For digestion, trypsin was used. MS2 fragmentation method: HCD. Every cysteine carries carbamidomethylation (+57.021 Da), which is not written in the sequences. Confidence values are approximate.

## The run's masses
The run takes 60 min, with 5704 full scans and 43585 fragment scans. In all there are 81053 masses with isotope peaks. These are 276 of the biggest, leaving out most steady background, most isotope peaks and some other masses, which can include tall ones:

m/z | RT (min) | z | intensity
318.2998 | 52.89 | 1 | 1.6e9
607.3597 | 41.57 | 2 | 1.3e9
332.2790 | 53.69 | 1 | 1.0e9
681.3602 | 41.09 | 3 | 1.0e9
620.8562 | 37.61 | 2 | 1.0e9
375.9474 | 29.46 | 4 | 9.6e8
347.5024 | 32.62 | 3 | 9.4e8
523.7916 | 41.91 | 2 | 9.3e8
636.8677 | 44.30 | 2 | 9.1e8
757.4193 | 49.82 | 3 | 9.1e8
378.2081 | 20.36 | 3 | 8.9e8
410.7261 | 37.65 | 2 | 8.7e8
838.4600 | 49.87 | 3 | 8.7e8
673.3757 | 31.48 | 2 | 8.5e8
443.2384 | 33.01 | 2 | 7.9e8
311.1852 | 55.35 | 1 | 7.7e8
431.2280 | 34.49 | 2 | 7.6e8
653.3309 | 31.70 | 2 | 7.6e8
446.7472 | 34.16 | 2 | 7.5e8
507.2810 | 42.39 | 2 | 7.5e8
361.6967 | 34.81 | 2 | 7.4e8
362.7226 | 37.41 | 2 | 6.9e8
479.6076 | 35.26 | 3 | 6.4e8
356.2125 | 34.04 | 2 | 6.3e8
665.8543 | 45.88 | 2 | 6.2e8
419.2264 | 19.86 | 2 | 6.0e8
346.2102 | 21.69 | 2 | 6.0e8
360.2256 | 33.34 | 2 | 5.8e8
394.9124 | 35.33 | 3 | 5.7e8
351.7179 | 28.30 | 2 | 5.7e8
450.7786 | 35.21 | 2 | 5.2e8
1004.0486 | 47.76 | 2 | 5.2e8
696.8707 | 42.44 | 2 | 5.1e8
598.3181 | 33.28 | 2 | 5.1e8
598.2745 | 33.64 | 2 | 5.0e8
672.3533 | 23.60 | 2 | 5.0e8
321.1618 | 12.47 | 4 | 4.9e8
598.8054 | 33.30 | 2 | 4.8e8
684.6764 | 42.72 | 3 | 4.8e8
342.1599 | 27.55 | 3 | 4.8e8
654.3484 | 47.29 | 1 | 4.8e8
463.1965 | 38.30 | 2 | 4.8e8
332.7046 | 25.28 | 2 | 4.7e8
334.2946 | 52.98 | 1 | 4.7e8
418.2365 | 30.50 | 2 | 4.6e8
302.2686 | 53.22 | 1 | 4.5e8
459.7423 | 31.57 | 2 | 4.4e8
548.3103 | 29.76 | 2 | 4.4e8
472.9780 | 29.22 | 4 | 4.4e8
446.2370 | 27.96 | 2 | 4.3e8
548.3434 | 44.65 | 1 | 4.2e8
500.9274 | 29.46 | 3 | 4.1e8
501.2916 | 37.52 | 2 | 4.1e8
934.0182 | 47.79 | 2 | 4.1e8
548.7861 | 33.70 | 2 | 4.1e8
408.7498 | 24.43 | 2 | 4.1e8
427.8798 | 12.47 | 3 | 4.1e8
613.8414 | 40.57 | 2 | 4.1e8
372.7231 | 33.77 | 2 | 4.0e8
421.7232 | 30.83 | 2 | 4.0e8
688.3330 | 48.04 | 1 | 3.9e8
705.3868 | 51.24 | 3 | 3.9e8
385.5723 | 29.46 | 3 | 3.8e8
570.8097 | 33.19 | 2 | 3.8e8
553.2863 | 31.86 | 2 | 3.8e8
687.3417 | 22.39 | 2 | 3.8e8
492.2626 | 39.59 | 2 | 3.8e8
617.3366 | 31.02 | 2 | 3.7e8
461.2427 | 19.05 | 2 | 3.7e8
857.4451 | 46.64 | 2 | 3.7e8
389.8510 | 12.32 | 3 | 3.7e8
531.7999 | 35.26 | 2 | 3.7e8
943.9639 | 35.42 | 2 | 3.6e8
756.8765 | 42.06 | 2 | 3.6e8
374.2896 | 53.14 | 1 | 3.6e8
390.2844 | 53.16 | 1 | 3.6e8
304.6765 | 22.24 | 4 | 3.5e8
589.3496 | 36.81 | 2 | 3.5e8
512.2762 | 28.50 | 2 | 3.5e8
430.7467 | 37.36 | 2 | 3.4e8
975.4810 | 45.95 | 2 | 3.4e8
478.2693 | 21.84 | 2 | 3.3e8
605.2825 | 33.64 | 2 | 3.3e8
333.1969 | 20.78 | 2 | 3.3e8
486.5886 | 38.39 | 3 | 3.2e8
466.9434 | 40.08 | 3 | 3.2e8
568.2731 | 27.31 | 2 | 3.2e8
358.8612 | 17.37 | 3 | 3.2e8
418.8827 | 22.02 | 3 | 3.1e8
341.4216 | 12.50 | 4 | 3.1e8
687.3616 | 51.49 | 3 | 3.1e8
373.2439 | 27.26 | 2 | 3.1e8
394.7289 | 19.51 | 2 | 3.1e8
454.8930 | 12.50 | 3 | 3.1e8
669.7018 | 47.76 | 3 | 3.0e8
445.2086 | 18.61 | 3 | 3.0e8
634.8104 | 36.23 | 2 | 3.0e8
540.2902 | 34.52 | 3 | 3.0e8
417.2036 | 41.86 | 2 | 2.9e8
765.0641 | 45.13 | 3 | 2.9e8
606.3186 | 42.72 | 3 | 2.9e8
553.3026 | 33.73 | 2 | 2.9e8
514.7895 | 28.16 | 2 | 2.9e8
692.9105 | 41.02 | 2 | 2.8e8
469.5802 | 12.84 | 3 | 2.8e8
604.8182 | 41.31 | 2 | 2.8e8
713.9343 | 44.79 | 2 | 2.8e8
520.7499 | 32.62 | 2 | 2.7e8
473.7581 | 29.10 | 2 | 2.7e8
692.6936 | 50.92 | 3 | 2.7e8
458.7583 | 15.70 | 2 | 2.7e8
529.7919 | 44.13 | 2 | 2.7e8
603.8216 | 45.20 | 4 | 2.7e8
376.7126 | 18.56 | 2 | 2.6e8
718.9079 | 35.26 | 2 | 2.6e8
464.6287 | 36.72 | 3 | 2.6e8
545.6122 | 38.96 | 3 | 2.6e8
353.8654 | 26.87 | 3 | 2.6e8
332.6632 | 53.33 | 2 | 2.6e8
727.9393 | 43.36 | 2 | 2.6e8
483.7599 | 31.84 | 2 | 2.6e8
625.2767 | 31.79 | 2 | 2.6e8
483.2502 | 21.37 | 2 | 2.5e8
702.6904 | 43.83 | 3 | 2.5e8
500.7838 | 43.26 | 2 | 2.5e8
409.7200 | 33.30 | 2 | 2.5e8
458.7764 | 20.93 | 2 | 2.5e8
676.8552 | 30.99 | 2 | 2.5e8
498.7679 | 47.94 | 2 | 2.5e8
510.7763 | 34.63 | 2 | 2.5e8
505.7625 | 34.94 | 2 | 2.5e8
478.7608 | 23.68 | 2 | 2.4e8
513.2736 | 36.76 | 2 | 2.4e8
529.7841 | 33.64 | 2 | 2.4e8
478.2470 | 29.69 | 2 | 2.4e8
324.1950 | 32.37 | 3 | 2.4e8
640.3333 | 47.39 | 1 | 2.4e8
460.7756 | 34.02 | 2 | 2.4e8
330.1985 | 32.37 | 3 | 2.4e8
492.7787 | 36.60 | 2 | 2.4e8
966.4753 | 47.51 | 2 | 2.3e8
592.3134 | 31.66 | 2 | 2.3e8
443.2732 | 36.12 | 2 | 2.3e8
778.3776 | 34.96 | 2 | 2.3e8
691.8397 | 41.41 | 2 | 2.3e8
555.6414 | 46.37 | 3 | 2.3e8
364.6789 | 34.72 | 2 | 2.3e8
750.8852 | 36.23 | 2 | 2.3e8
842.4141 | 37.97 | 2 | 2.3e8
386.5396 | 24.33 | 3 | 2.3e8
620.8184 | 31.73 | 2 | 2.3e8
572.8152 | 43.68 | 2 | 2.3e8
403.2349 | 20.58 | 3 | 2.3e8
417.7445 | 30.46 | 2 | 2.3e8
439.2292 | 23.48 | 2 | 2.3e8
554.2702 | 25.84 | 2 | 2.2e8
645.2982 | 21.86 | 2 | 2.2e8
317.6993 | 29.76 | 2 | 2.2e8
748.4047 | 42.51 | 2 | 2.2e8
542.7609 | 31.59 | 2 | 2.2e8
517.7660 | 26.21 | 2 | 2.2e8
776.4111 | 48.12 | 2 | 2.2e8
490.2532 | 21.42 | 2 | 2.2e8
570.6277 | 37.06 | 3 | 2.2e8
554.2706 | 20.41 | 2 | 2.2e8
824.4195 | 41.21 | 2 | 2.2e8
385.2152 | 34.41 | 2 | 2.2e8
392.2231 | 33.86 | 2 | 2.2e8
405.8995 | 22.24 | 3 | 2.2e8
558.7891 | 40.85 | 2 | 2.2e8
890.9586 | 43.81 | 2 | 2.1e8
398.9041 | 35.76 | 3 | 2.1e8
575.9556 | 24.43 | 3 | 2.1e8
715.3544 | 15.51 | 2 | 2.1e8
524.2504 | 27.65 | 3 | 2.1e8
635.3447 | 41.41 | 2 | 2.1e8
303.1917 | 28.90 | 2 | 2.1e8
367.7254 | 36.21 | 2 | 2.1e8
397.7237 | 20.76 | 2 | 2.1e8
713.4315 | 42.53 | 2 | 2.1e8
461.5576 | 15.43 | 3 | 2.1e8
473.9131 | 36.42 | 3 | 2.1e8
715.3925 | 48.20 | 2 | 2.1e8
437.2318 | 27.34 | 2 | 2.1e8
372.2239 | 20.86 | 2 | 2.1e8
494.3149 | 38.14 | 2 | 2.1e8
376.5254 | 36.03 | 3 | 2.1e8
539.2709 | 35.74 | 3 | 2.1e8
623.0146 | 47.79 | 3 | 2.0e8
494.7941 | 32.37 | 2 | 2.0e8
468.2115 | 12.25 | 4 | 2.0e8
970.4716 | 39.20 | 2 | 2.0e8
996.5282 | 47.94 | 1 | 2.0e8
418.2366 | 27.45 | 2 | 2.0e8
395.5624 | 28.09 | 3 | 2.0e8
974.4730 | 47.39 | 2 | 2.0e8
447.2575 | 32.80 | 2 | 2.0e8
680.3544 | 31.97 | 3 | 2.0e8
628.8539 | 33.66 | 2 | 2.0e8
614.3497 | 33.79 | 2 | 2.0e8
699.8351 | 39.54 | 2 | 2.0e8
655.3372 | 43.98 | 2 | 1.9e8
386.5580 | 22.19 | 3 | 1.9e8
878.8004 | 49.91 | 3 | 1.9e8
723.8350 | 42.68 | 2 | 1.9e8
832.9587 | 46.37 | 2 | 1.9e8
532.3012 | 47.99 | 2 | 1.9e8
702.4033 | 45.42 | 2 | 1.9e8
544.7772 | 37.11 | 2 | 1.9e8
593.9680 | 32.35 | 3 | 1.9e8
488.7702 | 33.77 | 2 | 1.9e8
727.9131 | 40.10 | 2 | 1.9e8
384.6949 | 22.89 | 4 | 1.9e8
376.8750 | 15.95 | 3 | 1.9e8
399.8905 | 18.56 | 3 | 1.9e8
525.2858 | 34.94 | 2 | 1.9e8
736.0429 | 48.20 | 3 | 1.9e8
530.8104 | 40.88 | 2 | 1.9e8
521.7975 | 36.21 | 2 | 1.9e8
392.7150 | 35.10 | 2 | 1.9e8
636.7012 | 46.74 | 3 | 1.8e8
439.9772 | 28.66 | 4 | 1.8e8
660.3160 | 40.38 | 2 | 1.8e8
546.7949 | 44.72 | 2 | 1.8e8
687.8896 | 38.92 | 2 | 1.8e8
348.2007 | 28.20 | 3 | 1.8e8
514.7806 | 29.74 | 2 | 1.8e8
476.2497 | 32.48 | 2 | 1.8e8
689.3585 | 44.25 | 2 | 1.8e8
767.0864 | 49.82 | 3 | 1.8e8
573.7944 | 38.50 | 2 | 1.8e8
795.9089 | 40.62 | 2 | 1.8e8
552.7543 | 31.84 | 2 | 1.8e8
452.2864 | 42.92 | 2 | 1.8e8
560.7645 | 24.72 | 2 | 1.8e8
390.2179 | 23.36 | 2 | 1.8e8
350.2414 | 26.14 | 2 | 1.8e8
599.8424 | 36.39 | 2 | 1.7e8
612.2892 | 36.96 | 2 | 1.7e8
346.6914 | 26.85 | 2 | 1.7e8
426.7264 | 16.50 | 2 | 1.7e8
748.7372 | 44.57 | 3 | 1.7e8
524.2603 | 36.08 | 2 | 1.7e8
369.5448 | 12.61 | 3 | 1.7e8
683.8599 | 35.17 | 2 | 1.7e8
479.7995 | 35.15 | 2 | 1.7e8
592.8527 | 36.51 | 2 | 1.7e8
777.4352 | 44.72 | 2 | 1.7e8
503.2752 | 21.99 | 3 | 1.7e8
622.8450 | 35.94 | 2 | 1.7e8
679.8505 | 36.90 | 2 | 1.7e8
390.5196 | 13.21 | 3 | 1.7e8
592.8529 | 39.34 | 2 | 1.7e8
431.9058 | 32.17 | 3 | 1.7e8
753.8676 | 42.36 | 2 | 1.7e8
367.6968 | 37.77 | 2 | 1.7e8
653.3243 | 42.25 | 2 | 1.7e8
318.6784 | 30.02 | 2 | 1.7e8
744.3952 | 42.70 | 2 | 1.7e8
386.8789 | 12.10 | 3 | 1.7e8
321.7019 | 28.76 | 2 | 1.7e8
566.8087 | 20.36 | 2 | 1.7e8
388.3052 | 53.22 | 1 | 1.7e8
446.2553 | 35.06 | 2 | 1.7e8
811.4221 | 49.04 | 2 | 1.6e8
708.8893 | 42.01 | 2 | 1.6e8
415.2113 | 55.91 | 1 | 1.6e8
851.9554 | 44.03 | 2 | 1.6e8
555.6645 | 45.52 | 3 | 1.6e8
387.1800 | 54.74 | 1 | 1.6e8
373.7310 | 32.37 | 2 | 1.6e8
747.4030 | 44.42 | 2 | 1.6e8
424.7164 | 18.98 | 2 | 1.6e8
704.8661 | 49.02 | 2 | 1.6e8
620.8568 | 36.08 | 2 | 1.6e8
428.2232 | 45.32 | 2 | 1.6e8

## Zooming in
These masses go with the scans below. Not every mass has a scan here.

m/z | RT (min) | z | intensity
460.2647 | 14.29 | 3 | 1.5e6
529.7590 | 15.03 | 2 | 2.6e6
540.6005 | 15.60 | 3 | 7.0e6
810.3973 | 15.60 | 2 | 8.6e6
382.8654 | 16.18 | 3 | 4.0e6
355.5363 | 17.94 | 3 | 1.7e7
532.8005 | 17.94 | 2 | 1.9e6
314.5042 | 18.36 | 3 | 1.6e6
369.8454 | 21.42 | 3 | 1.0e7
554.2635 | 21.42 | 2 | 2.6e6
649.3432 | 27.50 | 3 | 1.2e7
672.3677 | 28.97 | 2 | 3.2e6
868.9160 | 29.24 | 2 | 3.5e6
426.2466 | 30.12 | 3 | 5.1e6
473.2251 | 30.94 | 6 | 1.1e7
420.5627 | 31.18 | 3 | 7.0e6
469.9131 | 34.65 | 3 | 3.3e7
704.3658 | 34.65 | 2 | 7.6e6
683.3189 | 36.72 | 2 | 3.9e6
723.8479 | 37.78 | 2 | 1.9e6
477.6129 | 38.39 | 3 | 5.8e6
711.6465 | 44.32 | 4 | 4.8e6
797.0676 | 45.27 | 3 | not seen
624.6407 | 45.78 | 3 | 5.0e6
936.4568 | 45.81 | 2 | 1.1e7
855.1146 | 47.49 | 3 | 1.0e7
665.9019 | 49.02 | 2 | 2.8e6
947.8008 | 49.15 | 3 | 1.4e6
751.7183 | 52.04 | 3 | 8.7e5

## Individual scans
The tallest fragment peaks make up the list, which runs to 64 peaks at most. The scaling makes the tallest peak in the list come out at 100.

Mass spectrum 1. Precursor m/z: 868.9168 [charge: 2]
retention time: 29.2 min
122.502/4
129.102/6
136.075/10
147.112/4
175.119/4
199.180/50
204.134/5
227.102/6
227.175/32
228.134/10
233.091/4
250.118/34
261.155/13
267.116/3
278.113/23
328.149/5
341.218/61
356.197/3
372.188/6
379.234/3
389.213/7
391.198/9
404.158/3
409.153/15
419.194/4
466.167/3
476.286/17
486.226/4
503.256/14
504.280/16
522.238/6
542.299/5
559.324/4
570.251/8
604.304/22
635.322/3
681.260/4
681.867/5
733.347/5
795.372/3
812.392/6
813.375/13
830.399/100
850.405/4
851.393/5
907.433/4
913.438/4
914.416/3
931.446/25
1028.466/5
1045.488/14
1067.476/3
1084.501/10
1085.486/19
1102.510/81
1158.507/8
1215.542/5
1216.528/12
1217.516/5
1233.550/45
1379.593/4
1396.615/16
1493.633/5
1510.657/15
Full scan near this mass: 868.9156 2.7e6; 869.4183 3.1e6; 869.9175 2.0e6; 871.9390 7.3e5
Identified fragments:
y1 147.112
y2 204.134
y3 261.155
y4 389.213
y5 503.256
y6 604.304
y7 733.347
y8 830.399
y9 931.446
y10 1045.488
y11 1102.510
y12 1233.550
y13 1396.615
y14 1510.657
b2 227.175
b3 341.218
b4 504.280
b5 635.322
b8 907.433
y1-H2O 129.102
y4-NH3 372.188
y5-NH3 486.226
y8-H2O 812.392
y8-NH3 813.375
y9-H2O 913.438
y9-NH3 914.416
y10-NH3 1028.466
y11-H2O 1084.501
y11-NH3 1085.486
y12-H2O 1215.542
y12-NH3 1216.528
y13-NH3 1379.593
y14-NH3 1493.633
a2 199.180
a4 476.286
internal PE 227.102
internal IN 228.134
internal NY-CO 250.118
internal NY 278.113
internal TPE 328.149
internal INY 391.198
internal MGNT 404.158
internal NYM 409.153
internal INYM 522.238
internal PETNQ 570.251
imm. Y 136.075
Candidate sequences:
1. LINYMGNTPETNQGGK (prob. 0.99)

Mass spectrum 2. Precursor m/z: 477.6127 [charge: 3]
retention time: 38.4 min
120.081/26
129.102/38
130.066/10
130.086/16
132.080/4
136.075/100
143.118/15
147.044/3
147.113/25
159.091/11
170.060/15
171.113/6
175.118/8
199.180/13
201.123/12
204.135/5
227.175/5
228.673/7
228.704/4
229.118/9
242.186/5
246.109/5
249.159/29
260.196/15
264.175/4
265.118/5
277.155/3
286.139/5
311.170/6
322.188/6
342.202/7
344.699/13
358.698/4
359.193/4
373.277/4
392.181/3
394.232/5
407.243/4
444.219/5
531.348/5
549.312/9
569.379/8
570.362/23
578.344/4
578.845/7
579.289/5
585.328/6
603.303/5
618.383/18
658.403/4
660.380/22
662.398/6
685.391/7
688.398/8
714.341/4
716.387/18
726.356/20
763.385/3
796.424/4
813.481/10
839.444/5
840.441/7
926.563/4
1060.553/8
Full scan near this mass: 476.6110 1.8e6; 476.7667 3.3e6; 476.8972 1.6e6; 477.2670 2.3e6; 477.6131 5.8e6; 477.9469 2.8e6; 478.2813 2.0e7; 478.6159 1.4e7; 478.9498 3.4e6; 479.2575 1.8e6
Identified fragments:
y1 147.113
y2 260.196
y5 570.362
y6 685.391
y7 813.481
y7++ 407.243
y8 926.563
b2 277.155
b3 392.181
y1-H2O 129.102
y1-NH3 130.086
y2-H2O 242.186
a2 249.159
internal PNV 311.170
internal LDL 342.202
imm. Y 136.075
Candidate sequences:
1. YLDLLKDPNVIK (prob. 0.99)

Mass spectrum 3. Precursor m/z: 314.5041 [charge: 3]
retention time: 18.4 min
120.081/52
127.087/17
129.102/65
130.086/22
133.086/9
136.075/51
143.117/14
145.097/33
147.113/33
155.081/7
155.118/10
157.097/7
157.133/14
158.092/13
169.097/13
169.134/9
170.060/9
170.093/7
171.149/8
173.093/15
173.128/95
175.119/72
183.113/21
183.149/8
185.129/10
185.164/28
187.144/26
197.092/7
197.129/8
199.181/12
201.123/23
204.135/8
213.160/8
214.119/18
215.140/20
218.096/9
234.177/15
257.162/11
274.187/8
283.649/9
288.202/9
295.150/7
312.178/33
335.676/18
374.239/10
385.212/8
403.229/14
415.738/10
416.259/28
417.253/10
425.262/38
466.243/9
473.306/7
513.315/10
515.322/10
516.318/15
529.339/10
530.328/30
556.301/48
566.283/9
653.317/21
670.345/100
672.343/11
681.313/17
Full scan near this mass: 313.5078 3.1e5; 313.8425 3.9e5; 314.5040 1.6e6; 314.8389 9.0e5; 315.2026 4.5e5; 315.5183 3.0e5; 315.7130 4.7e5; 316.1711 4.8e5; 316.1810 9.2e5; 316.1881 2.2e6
Identified fragments:
y1 175.119
y2 312.178
y3 425.262
y4 556.301
y5 670.345
y5++ 335.676
y6++ 385.212
b2 173.093
y1-NH3 158.092
y2-NH3 295.150
y5-NH3 653.317
b2-H2O 155.081
a2 145.097
Candidate sequences:
1. ATVNMLHR (prob. 0.99)

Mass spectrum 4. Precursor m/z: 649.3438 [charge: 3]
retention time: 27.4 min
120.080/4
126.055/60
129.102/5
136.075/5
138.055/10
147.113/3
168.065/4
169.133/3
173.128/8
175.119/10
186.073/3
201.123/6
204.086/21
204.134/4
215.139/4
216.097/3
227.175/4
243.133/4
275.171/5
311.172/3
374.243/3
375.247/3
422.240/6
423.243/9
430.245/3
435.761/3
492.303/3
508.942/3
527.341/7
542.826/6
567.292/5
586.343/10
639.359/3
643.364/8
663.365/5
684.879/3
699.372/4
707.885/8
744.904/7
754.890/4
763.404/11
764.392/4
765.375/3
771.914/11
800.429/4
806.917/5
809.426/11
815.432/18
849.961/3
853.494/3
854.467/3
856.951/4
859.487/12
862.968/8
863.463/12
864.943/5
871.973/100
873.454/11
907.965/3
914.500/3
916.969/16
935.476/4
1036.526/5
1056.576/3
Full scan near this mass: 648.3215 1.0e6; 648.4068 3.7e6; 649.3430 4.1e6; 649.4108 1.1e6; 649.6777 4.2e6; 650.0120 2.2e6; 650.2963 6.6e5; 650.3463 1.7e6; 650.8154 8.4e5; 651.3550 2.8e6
Identified fragments: none made
Candidate sequences: unidentified

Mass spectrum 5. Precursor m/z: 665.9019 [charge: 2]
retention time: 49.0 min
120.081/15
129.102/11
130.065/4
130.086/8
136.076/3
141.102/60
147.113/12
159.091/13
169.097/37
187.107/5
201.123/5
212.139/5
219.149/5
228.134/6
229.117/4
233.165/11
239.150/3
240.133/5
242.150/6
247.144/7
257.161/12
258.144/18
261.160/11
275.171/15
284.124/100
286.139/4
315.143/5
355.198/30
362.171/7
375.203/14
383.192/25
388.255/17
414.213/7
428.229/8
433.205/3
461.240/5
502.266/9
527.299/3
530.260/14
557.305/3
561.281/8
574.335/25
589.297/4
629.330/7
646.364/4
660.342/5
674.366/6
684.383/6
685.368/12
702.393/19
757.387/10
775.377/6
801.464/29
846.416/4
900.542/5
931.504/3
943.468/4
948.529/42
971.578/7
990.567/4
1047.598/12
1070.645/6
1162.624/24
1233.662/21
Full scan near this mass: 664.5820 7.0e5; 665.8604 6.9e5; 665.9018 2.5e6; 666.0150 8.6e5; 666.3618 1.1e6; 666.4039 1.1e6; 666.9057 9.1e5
Identified fragments:
y1 147.113
y7 801.464
y8 900.542
y9 971.578
y10 1070.645
b2 261.160
y1-H2O 129.102
y1-NH3 130.086
y2-NH3 201.123
a2 233.165
imm. F 120.081
Candidate sequences:
1. IFVAVIEDLLAK (prob. 0.90)

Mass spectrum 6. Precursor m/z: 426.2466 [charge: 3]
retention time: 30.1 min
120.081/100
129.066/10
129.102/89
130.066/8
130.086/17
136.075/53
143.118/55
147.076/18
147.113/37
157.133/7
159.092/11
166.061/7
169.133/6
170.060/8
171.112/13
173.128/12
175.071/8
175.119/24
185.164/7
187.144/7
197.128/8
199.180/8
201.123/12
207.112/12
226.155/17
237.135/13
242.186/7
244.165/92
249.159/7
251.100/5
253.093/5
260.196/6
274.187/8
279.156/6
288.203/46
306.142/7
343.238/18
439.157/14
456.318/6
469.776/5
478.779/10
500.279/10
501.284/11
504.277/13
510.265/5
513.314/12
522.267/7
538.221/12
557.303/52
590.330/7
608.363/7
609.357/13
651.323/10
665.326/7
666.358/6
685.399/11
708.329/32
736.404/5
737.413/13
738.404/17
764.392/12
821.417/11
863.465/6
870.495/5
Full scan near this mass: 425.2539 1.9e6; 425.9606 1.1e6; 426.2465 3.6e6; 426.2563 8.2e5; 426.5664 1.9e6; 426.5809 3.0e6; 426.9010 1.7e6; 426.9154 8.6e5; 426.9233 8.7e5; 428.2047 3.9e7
Identified fragments:
y1 147.113
y2 244.165
y3 343.238
y4 456.318
y8 870.495
y9++ 504.277
b2 171.112
b5 522.267
b7 708.329
b8 821.417
y1-H2O 129.102
y1-NH3 130.086
y2-H2O 226.155
a2 143.118
a3 242.186
internal HDAD 439.157
Candidate sequences:
1. AVVHDADLIVPK (prob. 0.99)

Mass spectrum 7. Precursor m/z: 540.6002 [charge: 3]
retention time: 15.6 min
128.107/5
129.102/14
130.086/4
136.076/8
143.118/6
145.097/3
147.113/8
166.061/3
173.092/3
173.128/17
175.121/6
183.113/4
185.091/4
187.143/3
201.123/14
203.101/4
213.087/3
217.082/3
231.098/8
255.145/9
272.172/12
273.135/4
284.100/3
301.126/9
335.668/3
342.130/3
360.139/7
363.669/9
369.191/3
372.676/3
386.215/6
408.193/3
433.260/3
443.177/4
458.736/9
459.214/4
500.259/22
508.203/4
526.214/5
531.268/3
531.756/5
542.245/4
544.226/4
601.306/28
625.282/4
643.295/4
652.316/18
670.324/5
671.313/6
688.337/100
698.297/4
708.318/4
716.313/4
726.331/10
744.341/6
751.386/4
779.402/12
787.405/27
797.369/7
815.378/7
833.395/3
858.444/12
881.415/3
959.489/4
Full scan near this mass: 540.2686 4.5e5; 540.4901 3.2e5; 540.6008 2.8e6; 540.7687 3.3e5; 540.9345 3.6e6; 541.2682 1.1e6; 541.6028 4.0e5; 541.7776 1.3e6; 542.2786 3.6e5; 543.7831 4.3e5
Identified fragments:
y1 175.121
y2 272.172
y3 386.215
y4 500.259
y5 601.306
y6 688.337
y7 787.405
y8 858.444
y9 959.489
b2 201.123
b4 459.214
b8 833.395
y2-NH3 255.145
y3-NH3 369.191
y6-H2O 670.324
y6-NH3 671.313
y6-H2O++ 335.668
b2-H2O 183.113
b5-H2O 542.245
b6-H2O 643.295
b7-H2O 744.341
b8-H2O 815.378
a2 173.128
internal TA-CO 145.097
internal TA 173.092
internal TT-H2O 185.091
internal TT 203.101
internal TE-H2O 213.087
internal TE 231.098
internal TEE-H2O 342.130
internal TEE 360.139
Candidate sequences:
1. VTEETTTAVSTNNPR (prob. 0.99)

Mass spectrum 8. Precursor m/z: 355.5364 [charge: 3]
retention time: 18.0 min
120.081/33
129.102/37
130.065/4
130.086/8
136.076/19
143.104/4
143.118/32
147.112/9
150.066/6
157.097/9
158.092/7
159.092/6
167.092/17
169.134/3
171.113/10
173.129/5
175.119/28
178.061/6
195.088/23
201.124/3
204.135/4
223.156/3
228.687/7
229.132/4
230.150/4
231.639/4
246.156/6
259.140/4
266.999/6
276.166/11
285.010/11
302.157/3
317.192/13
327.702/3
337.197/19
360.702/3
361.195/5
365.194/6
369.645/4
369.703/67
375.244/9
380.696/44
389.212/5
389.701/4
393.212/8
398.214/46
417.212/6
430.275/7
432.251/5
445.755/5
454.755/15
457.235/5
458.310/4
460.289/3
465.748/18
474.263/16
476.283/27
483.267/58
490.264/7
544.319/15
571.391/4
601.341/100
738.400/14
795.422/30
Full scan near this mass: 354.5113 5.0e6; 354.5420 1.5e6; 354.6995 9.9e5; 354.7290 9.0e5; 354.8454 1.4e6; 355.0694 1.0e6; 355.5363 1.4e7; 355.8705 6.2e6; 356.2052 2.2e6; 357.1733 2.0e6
Identified fragments:
y1 175.119
y2 246.156
y3 317.192
y4 430.275
y5 544.319
y6 601.341
y7 738.400
y7++ 369.703
y8 795.422
y8++ 398.214
y9++ 454.755
y10++ 483.267
b2 157.097
y1-NH3 158.092
y2-NH3 229.132
y8-NH3++ 389.701
a2 129.102
internal GL-CO 143.118
internal GH-CO 167.092
internal GL 171.113
internal GH 195.088
internal GLGH 365.194
Candidate sequences:
1. VGLGHGNLAAR (prob. 0.99)

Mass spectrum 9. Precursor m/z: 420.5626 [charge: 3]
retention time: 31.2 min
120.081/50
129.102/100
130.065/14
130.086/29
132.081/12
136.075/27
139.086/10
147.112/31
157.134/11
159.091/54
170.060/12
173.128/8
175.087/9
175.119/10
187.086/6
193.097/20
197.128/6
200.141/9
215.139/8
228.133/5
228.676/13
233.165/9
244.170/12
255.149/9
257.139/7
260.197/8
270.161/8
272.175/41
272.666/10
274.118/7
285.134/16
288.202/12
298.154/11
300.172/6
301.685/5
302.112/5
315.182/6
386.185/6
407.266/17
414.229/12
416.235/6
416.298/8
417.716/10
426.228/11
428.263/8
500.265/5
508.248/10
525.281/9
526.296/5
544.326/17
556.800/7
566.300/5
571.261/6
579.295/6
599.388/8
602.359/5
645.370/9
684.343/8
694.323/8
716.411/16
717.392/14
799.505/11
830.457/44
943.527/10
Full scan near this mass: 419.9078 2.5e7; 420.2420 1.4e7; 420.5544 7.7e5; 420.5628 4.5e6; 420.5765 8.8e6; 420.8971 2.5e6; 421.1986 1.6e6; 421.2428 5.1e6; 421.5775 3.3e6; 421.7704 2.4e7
Identified fragments:
y1 175.119
y2 288.202
y3 416.298
y4++ 244.170
y5 602.359
y5++ 301.685
y6 717.392
y7 830.457
y9++ 566.300
y3-NH3++ 200.141
y8-NH3++ 500.265
b4-H2O 525.281
imm. W 159.091
Candidate sequences:
1. KDWLDDAKLR (prob. 0.98)

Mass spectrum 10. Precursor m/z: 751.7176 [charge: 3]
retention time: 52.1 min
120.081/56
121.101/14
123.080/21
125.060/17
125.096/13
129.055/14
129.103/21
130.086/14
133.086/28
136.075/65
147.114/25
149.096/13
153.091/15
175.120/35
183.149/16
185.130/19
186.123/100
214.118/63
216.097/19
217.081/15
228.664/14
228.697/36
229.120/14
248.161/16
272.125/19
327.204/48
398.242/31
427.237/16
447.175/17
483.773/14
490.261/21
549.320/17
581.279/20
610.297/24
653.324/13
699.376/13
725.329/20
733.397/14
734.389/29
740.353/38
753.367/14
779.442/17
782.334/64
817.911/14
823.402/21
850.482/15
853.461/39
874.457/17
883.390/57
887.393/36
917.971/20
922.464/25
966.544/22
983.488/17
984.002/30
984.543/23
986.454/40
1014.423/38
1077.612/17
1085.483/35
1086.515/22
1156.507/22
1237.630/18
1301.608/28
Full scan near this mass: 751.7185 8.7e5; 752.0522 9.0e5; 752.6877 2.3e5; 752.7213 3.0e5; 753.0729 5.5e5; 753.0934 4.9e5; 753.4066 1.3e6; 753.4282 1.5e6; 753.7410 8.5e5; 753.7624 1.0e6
Identified fragments:
y1 175.120
y5 610.297
y6 725.329
y7 782.334
y8 883.390
y9 1014.423
y10 1085.483
y11 1156.507
b8 699.376
b11 984.543
b10-H2O 853.461
b11-H2O 966.544
internal GVG 214.118
internal GVGL 327.204
imm. Y 136.075
Candidate sequences:
1. MGAGVGLIATLLAAMTGDNSAYR (prob. 0.90)

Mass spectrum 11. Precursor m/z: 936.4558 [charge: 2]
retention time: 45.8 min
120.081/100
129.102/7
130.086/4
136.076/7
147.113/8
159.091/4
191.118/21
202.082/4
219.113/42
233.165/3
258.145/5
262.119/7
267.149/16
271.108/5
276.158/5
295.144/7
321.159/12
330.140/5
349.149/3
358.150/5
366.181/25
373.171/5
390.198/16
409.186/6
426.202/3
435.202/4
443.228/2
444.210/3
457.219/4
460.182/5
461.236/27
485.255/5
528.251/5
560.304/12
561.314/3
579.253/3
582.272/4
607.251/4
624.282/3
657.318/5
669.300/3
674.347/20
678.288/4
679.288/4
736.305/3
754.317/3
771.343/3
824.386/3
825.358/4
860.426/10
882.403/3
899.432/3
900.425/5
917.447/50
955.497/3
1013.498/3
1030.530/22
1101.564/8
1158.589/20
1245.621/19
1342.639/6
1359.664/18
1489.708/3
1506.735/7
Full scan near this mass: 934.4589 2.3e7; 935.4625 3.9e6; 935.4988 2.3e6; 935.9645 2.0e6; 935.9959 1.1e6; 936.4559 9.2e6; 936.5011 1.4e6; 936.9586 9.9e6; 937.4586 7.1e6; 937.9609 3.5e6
Identified fragments:
y1 147.113
y2 276.158
y3 390.198
y4 461.236
y5 560.304
y6 674.347
y7 860.426
y8 917.447
y9 1030.530
y10 1101.564
y11 1158.589
y12 1245.621
y13 1359.664
y14 1506.735
b2 219.113
b3 366.181
b7 771.343
y1-H2O 129.102
y1-NH3 130.086
y2-H2O 258.145
y3-NH3 373.171
y4-H2O 443.228
y4-NH3 444.210
y6-NH3 657.318
y8-H2O 899.432
y8-NH3 900.425
y9-NH3 1013.498
y13-NH3 1342.639
y14-NH3 1489.708
b7-NH3 754.317
b8-NH3 825.358
a2 191.118
internal NS 202.082
internal FN 262.119
internal FF-CO 267.149
internal FF 295.144
internal NSGA 330.140
internal FNS 349.149
internal GWN 358.150
internal FFN 409.186
internal GWNV 457.219
imm. F 120.081
imm. W 159.091
Candidate sequences:
1. FAFFNSGAIGWNVANEK (prob. 0.99)

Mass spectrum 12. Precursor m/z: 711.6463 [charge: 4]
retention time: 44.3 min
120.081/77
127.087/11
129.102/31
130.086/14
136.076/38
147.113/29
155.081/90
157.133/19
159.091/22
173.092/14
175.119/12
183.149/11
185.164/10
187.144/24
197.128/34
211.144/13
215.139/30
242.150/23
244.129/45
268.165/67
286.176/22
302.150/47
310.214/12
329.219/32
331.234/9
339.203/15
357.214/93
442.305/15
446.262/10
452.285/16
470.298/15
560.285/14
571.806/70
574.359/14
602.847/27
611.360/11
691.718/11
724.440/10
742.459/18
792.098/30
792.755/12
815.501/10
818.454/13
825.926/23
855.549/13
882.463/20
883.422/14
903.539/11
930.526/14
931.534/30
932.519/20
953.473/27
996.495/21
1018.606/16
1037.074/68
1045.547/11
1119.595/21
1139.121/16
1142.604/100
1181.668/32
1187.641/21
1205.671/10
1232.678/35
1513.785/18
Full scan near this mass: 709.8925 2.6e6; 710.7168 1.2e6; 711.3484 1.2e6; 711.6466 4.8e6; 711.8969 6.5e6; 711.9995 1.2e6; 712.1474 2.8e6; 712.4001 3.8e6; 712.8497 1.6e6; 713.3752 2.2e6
Identified fragments:
y1 147.113
y3 331.234
y4 446.262
y5 574.359
y7 815.501
y8 930.526
y9 1045.547
y10 1142.604
y10++ 571.806
y15 1513.785
y16++ 825.926
y17++ 882.463
y20++ 1037.074
y20+++ 691.718
y22++ 1139.121
y23++ 1187.641
y23+++ 792.098
b2 215.139
b3 286.176
b4 357.214
b5 470.298
y1-H2O 129.102
y1-NH3 130.086
b2-H2O 197.128
b3-H2O 268.165
b4-H2O 339.203
b5-H2O 452.285
a2 187.144
a4 329.219
a5 442.305
internal PG-CO 127.087
internal PG 155.081
internal TA 173.092
internal IP-CO 183.149
internal IP 211.144
internal QI 242.150
internal KD 244.129
internal PGF 302.150
internal PIV 310.214
internal PGFPIV 611.360
imm. F 120.081
Candidate sequences:
1. LTAAIPGFPIVLHGGSGIPDDQIKDAIK (prob. 0.99)

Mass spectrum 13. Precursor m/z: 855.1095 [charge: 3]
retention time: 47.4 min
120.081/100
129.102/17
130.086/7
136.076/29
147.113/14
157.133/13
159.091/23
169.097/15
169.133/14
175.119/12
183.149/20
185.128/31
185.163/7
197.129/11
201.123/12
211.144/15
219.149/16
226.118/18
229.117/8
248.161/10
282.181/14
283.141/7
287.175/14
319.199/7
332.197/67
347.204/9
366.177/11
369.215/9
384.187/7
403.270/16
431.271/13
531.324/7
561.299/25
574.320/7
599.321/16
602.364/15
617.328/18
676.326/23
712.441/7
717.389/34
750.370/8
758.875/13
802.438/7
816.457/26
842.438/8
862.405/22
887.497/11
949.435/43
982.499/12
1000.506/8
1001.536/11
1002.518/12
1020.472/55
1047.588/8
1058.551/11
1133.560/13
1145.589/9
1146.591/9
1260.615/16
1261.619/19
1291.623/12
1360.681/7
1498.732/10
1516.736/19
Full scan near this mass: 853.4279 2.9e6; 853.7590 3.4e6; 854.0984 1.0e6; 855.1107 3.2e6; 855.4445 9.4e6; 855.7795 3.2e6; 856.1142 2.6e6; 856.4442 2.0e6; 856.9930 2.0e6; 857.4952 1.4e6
Identified fragments:
y1 147.113
y2 248.161
y3 319.199
y6 561.299
y7 676.326
y8 862.405
y9 949.435
y10 1020.472
y11 1133.560
y13 1291.623
y15 1516.736
y15++ 758.875
b2 185.128
b3 332.197
b10 1047.588
y1-H2O 129.102
y1-NH3 130.086
y15-H2O 1498.732
a2 157.133
internal VP-CO 169.133
internal VP 197.129
internal SL 201.123
internal PQ 226.118
internal PQG 283.141
internal PSLA 369.215
internal TPQG 384.187
internal PSLAFT 617.328
imm. F 120.081
imm. W 159.091
Candidate sequences:
1. LAFVPSLAFTPQGTIASWDGNAATK (prob. 0.55)
2. LAFVPALSFTPQGTIASWDGNAATK (prob. 0.35)
More than one peptide fits the precursor and some of the fragments.

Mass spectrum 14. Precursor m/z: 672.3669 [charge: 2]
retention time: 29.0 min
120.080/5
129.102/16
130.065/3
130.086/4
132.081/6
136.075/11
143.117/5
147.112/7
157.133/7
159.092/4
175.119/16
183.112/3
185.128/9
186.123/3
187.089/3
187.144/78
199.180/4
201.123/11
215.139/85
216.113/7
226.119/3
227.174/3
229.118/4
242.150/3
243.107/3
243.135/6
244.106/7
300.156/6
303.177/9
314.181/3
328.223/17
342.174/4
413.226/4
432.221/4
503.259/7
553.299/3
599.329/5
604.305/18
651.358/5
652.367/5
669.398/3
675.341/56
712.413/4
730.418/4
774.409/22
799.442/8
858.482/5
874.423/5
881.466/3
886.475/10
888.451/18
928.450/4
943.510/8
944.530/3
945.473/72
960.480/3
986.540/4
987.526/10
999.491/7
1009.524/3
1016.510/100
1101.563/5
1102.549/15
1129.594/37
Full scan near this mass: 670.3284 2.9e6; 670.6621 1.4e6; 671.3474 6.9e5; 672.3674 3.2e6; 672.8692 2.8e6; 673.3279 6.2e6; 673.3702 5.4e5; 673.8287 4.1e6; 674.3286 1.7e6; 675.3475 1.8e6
Identified fragments:
y1 175.119
y3 303.177
y4 432.221
y5 503.259
y6 604.305
y7 675.341
y8 774.409
y9 888.451
y10 945.473
y11 1016.510
y12 1129.594
b2 215.139
b3 328.223
b7 669.398
y10-NH3 928.450
y11-NH3 999.491
b6-NH3 553.299
b7-NH3 652.367
a2 187.144
internal IA-CO 157.133
internal IA 185.128
internal LI-CO 199.180
internal LI 227.174
internal IAG 242.150
internal AGN 243.107
internal AGNV 342.174
Candidate sequences:
1. TLIAGNVATAEGAR (prob. 0.99)

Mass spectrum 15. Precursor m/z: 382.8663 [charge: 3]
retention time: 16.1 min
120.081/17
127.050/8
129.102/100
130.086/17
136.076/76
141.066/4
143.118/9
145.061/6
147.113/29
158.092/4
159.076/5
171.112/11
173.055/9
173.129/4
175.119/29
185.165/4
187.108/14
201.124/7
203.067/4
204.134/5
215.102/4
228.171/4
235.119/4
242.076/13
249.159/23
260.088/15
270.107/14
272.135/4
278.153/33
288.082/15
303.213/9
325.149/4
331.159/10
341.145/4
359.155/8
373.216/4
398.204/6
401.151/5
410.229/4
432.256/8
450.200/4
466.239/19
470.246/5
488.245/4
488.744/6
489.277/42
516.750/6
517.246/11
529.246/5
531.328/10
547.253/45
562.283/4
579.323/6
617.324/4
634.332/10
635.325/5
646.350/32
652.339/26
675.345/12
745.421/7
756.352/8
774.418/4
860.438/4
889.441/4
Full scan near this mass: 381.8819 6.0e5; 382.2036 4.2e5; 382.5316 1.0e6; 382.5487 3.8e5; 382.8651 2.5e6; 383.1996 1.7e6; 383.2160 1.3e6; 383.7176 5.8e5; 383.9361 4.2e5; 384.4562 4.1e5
Identified fragments:
y1 147.113
y2 278.153
y4 450.200
y5 547.253
y6 675.345
y7 774.418
y8 889.441
y9++ 488.744
y10++ 517.246
b2 171.112
y1-H2O 129.102
y1-NH3 130.086
y5-H2O 529.246
a2 143.118
internal GSD-H2O 242.076
internal GSD 260.088
internal PGD 270.107
internal GSDV 359.155
internal KPGD 398.204
Candidate sequences:
1. LGSDVKPGDMK (prob. 0.99)

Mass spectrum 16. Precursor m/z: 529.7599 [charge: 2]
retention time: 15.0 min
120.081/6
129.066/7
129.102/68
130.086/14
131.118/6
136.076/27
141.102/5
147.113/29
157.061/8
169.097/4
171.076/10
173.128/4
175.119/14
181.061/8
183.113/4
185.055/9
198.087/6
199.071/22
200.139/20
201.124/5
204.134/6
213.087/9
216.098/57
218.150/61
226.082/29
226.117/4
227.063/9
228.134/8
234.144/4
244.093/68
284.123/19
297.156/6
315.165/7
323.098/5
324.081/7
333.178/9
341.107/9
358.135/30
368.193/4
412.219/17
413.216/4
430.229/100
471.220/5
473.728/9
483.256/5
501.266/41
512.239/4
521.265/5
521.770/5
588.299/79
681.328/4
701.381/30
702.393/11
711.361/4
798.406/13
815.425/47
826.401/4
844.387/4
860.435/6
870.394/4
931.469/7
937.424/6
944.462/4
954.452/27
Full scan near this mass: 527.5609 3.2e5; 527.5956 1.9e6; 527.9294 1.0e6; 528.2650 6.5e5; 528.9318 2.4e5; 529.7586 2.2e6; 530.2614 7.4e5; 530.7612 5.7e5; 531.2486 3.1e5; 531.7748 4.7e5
Identified fragments:
y1 147.113
y2 218.150
y3 333.178
y4 430.229
y5 501.266
y6 588.299
y7 701.381
y8 815.425
y9 944.462
b2 244.093
b3 358.135
b4 471.220
y1-H2O 129.102
y1-NH3 130.086
y2-H2O 200.139
y2-NH3 201.124
y3-H2O 315.165
y4-H2O 412.219
y5-H2O 483.256
y8-NH3 798.406
b2-H2O 226.082
b2-NH3 227.063
b3-NH3 341.107
a2 216.098
internal AP-CO 141.102
internal AP 169.097
internal PD 213.087
internal NL 228.134
internal APD 284.123
Candidate sequences:
1. NENLSAPDAK (prob. 0.99)

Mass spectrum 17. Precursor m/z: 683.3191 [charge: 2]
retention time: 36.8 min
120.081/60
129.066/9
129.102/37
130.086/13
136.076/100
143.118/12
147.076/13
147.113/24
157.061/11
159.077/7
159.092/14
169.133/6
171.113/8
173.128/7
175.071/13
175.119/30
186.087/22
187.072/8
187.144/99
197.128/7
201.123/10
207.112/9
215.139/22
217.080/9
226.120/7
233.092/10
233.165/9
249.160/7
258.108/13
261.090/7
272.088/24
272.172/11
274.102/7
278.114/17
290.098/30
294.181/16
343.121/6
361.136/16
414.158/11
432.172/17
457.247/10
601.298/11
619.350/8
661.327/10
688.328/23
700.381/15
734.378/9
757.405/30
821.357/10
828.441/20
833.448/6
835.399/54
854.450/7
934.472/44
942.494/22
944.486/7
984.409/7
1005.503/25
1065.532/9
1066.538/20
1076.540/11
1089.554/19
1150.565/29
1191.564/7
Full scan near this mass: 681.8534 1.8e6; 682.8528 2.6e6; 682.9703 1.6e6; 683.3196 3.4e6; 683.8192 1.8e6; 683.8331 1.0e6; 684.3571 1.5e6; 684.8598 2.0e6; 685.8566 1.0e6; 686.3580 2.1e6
Identified fragments:
y1 147.113
y2 294.181
y3 457.247
y5 601.298
y6 688.328
y7 835.399
y8 934.472
y9 1005.503
y10 1076.540
y11 1191.564
b2 175.071
b3 290.098
b4 361.136
b5 432.172
y1-H2O 129.102
y1-NH3 130.086
b2-H2O 157.061
b3-H2O 272.088
b4-H2O 343.121
b5-H2O 414.158
a2 147.076
internal AV-CO 143.118
internal DA-CO 159.077
internal AV 171.113
internal DA 187.072
internal DAA 258.108
internal SDA 274.102
imm. F 120.081
imm. Y 136.076
Candidate sequences:
1. SSDAAVFSGSYFK (prob. 0.99)

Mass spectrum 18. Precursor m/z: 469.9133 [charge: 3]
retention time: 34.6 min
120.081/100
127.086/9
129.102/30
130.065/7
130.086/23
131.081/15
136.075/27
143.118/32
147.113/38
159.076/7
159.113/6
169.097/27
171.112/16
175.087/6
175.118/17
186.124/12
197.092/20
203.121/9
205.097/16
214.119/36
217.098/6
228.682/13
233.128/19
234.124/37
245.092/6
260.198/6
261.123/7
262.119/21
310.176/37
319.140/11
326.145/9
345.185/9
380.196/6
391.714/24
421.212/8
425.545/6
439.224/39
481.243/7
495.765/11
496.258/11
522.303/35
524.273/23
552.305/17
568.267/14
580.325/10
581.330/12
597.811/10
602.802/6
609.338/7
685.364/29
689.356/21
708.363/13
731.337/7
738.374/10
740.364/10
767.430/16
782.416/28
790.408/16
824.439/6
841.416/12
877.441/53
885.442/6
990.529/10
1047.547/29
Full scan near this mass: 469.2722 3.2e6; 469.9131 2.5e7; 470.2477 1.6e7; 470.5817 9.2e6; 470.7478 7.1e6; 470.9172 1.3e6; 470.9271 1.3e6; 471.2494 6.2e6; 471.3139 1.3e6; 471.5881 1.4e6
Identified fragments:
y1 147.113
y2 310.176
y4 552.305
y5 689.356
y5++ 345.185
y6 790.408
y7 877.441
y8 990.529
y8++ 495.765
y9 1047.547
y9++ 524.273
y10++ 597.811
b2 214.119
y1-H2O 129.102
y1-NH3 130.086
y3-H2O 421.212
b2-NH3 197.092
a2 186.124
internal GL-CO 143.118
internal GL 171.112
internal FG 205.097
internal NF-CO 234.124
internal NF 262.119
internal NFG 319.140
internal STH 326.145
internal THLE 481.243
imm. F 120.081
imm. Y 136.075
Candidate sequences:
1. VNFGLSTHLEYK (prob. 0.99)

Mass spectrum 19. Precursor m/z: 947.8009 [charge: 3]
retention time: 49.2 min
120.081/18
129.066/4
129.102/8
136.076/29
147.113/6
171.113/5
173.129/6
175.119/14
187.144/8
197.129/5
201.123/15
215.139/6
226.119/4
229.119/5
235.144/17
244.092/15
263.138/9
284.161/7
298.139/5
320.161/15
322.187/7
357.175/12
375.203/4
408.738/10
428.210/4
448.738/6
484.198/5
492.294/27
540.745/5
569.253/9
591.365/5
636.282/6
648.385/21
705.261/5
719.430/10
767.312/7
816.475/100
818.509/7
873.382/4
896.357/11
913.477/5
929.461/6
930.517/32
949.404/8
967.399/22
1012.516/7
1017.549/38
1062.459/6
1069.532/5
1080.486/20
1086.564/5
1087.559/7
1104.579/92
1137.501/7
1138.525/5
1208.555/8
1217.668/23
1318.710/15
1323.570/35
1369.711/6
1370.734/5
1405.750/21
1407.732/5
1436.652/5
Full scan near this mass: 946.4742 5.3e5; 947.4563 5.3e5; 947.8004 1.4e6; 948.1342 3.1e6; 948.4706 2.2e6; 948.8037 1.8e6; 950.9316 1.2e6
Identified fragments:
y1 175.119
y2 322.187
y4 492.294
y5 591.365
y6 648.385
y7 719.430
y8 816.475
y8++ 408.738
y9 930.517
y10 1017.549
y11 1104.579
y12 1217.668
y13 1318.710
y14 1405.750
b2 263.138
b3 320.161
b7 636.282
b8 767.312
b9 896.357
b10 967.399
b11 1080.486
b12 1137.501
b13 1208.555
b14 1323.570
b15 1436.652
y9-NH3 913.477
y11-H2O 1086.564
y11-NH3 1087.559
b10-H2O 949.404
a2 235.144
internal GA 129.066
internal LG 171.113
internal IS-CO 173.129
internal TI-CO 187.144
internal TI-H2O 197.129
internal IS 201.123
internal TI 215.139
internal PAG 226.119
internal DI 229.119
internal GAD 244.092
internal LGAD 357.175
imm. F 120.081
imm. Y 136.076
Candidate sequences:
1. YVGMGGAMEALGADISTISSNPAGVGLFR (prob. 0.99)

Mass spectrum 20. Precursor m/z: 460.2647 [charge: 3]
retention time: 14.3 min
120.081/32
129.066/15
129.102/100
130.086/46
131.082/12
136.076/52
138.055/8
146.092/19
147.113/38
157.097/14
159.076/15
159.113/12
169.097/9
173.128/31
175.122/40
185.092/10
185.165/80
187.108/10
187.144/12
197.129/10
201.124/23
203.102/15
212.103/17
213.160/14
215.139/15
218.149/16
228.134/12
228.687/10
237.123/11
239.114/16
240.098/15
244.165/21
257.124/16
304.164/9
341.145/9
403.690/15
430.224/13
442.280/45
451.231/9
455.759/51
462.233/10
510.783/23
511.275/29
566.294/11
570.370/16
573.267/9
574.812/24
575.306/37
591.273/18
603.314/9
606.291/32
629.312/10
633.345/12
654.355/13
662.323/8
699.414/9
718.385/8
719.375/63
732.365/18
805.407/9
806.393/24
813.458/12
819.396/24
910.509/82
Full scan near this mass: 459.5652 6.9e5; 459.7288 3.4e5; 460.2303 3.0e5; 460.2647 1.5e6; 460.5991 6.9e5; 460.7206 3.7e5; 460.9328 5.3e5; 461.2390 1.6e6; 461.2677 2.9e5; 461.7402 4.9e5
Identified fragments:
y1 175.122
y4 442.280
y5 570.370
y6 699.414
y7 813.458
y8 910.509
y8++ 455.759
y11++ 633.345
b2 213.160
y9-H2O++ 510.783
y9-NH3++ 511.275
y10-H2O++ 574.812
y10-NH3++ 575.306
a2 185.165
internal PNE 341.145
internal PNEKP 566.294
Candidate sequences:
1. LVQQPNEKPAVR (prob. 0.99)

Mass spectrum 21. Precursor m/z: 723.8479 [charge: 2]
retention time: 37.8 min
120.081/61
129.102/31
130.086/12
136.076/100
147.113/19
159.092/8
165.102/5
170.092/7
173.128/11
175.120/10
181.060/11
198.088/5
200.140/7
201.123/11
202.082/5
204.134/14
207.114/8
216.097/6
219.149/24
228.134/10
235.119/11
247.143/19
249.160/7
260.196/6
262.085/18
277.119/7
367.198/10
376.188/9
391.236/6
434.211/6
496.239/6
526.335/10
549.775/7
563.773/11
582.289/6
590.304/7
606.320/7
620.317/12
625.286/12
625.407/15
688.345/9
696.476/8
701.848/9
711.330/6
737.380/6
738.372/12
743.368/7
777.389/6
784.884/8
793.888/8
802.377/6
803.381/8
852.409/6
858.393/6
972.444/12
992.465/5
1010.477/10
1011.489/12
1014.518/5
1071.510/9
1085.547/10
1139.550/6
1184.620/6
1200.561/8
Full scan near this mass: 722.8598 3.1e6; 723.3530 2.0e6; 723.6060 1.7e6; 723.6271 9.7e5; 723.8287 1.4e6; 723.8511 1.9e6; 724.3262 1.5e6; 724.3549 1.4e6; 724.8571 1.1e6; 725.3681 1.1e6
Identified fragments:
y1 147.113
y2 204.134
y5 582.289
y6 711.330
y7 858.393
y8 972.444
y9 1071.510
y10 1200.561
b2 247.143
b3 376.188
y1-H2O 129.102
y1-NH3 130.086
b8-H2O 1010.477
a2 219.149
internal NT-H2O 198.088
internal NT 216.097
internal FE 277.119
imm. F 120.081
imm. Y 136.076
b8-H2O M+1 1011.489
Candidate sequences:
1. VFEVNFEYNTGK (prob. 0.99)

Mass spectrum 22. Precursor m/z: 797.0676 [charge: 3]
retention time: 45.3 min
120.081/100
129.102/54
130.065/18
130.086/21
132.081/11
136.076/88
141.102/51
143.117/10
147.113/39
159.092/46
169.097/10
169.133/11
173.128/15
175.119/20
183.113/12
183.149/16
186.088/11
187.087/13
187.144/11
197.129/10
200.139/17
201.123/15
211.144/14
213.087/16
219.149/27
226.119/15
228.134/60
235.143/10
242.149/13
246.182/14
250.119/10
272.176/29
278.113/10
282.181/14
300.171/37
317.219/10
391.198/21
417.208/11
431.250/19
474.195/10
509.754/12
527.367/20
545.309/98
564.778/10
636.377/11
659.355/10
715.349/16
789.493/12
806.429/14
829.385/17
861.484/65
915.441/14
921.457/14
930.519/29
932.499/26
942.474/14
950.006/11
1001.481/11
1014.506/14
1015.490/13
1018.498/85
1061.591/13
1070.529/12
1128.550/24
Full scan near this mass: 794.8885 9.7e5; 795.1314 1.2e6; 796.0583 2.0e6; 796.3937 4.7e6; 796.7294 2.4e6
Identified fragments:
y1 147.113
y5 545.309
y6 659.355
y7 806.429
y8 921.457
y9 1018.498
y9++ 509.754
b2 300.171
b7 915.441
b8 1014.506
b9 1128.550
b9++ 564.778
y1-H2O 129.102
y1-NH3 130.086
y9-NH3 1001.481
y17-H2O++ 942.474
a2 272.176
imm. F 120.081
imm. W 159.092
Candidate sequences:
1. LWWDKADVNLQPDFNPPFGK isolated at M+2 (prob. 0.99)

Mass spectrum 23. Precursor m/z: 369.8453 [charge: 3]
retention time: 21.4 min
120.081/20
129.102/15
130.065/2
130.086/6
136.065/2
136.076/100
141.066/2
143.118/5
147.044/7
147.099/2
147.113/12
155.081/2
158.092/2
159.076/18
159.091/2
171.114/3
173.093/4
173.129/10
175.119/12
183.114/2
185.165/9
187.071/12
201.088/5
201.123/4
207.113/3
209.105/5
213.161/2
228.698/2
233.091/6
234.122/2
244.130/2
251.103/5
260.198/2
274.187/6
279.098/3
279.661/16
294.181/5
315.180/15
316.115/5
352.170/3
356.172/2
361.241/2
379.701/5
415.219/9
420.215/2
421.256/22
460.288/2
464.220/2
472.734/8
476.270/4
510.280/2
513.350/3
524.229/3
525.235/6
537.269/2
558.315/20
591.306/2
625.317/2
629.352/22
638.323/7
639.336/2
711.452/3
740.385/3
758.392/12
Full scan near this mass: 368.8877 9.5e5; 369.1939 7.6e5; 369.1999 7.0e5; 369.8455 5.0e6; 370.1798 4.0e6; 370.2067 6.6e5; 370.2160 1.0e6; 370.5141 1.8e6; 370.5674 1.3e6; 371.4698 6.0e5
Identified fragments:
y1 175.119
y2 274.187
y3 421.256
y4 558.315
y4++ 279.661
y5 629.352
y5++ 315.180
y6 758.392
y6++ 379.701
y7++ 415.219
y8++ 472.734
b2 279.098
y1-NH3 158.092
y6-H2O 740.385
y8-NH3++ 464.220
a2 251.103
internal DA-CO 159.076
internal AE-CO 173.093
internal DA 187.071
internal AE 201.088
internal AH 209.105
internal DAE 316.115
internal AHF 356.172
imm. F 120.081
imm. Y 136.076
Candidate sequences:
1. YDAEAHFVR (prob. 0.99)

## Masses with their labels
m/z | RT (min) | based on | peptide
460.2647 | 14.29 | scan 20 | LVQQPNEKPAVR
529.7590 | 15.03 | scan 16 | NENLSAPDAK
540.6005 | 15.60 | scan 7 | VTEETTTAVSTNNPR
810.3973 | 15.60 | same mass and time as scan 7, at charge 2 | VTEETTTAVSTNNPR
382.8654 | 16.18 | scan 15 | LGSDVKPGDMK
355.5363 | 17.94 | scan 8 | VGLGHGNLAAR
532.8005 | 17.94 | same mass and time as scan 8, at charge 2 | VGLGHGNLAAR
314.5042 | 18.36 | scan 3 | ATVNMLHR
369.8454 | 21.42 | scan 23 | YDAEAHFVR
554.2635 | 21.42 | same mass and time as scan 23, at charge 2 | YDAEAHFVR
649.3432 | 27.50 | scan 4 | not assigned
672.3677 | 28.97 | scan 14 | TLIAGNVATAEGAR
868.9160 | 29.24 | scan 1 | LINYMGNTPETNQGGK
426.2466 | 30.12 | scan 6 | AVVHDADLIVPK
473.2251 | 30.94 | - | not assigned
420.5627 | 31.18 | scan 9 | KDWLDDAKLR
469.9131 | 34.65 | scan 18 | VNFGLSTHLEYK
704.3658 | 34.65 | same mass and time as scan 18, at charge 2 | VNFGLSTHLEYK
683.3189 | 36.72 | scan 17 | SSDAAVFSGSYFK
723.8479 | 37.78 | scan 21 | VFEVNFEYNTGK
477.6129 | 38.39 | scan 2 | YLDLLKDPNVIK
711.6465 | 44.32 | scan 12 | LTAAIPGFPIVLHGGSGIPDDQIKDAIK
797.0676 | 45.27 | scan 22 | LWWDKADVNLQPDFNPPFGK isolated at M+2
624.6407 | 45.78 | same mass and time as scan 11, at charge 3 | FAFFNSGAIGWNVANEK
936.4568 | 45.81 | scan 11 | FAFFNSGAIGWNVANEK
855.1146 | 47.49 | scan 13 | LAFVPSLAFTPQGTIASWDGNAATK (uncertain)
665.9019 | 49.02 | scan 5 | IFVAVIEDLLAK
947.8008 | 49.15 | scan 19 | YVGMGGAMEALGADISTISSNPAGVGLFR
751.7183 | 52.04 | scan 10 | MGAGVGLIATLLAAMTGDNSAYR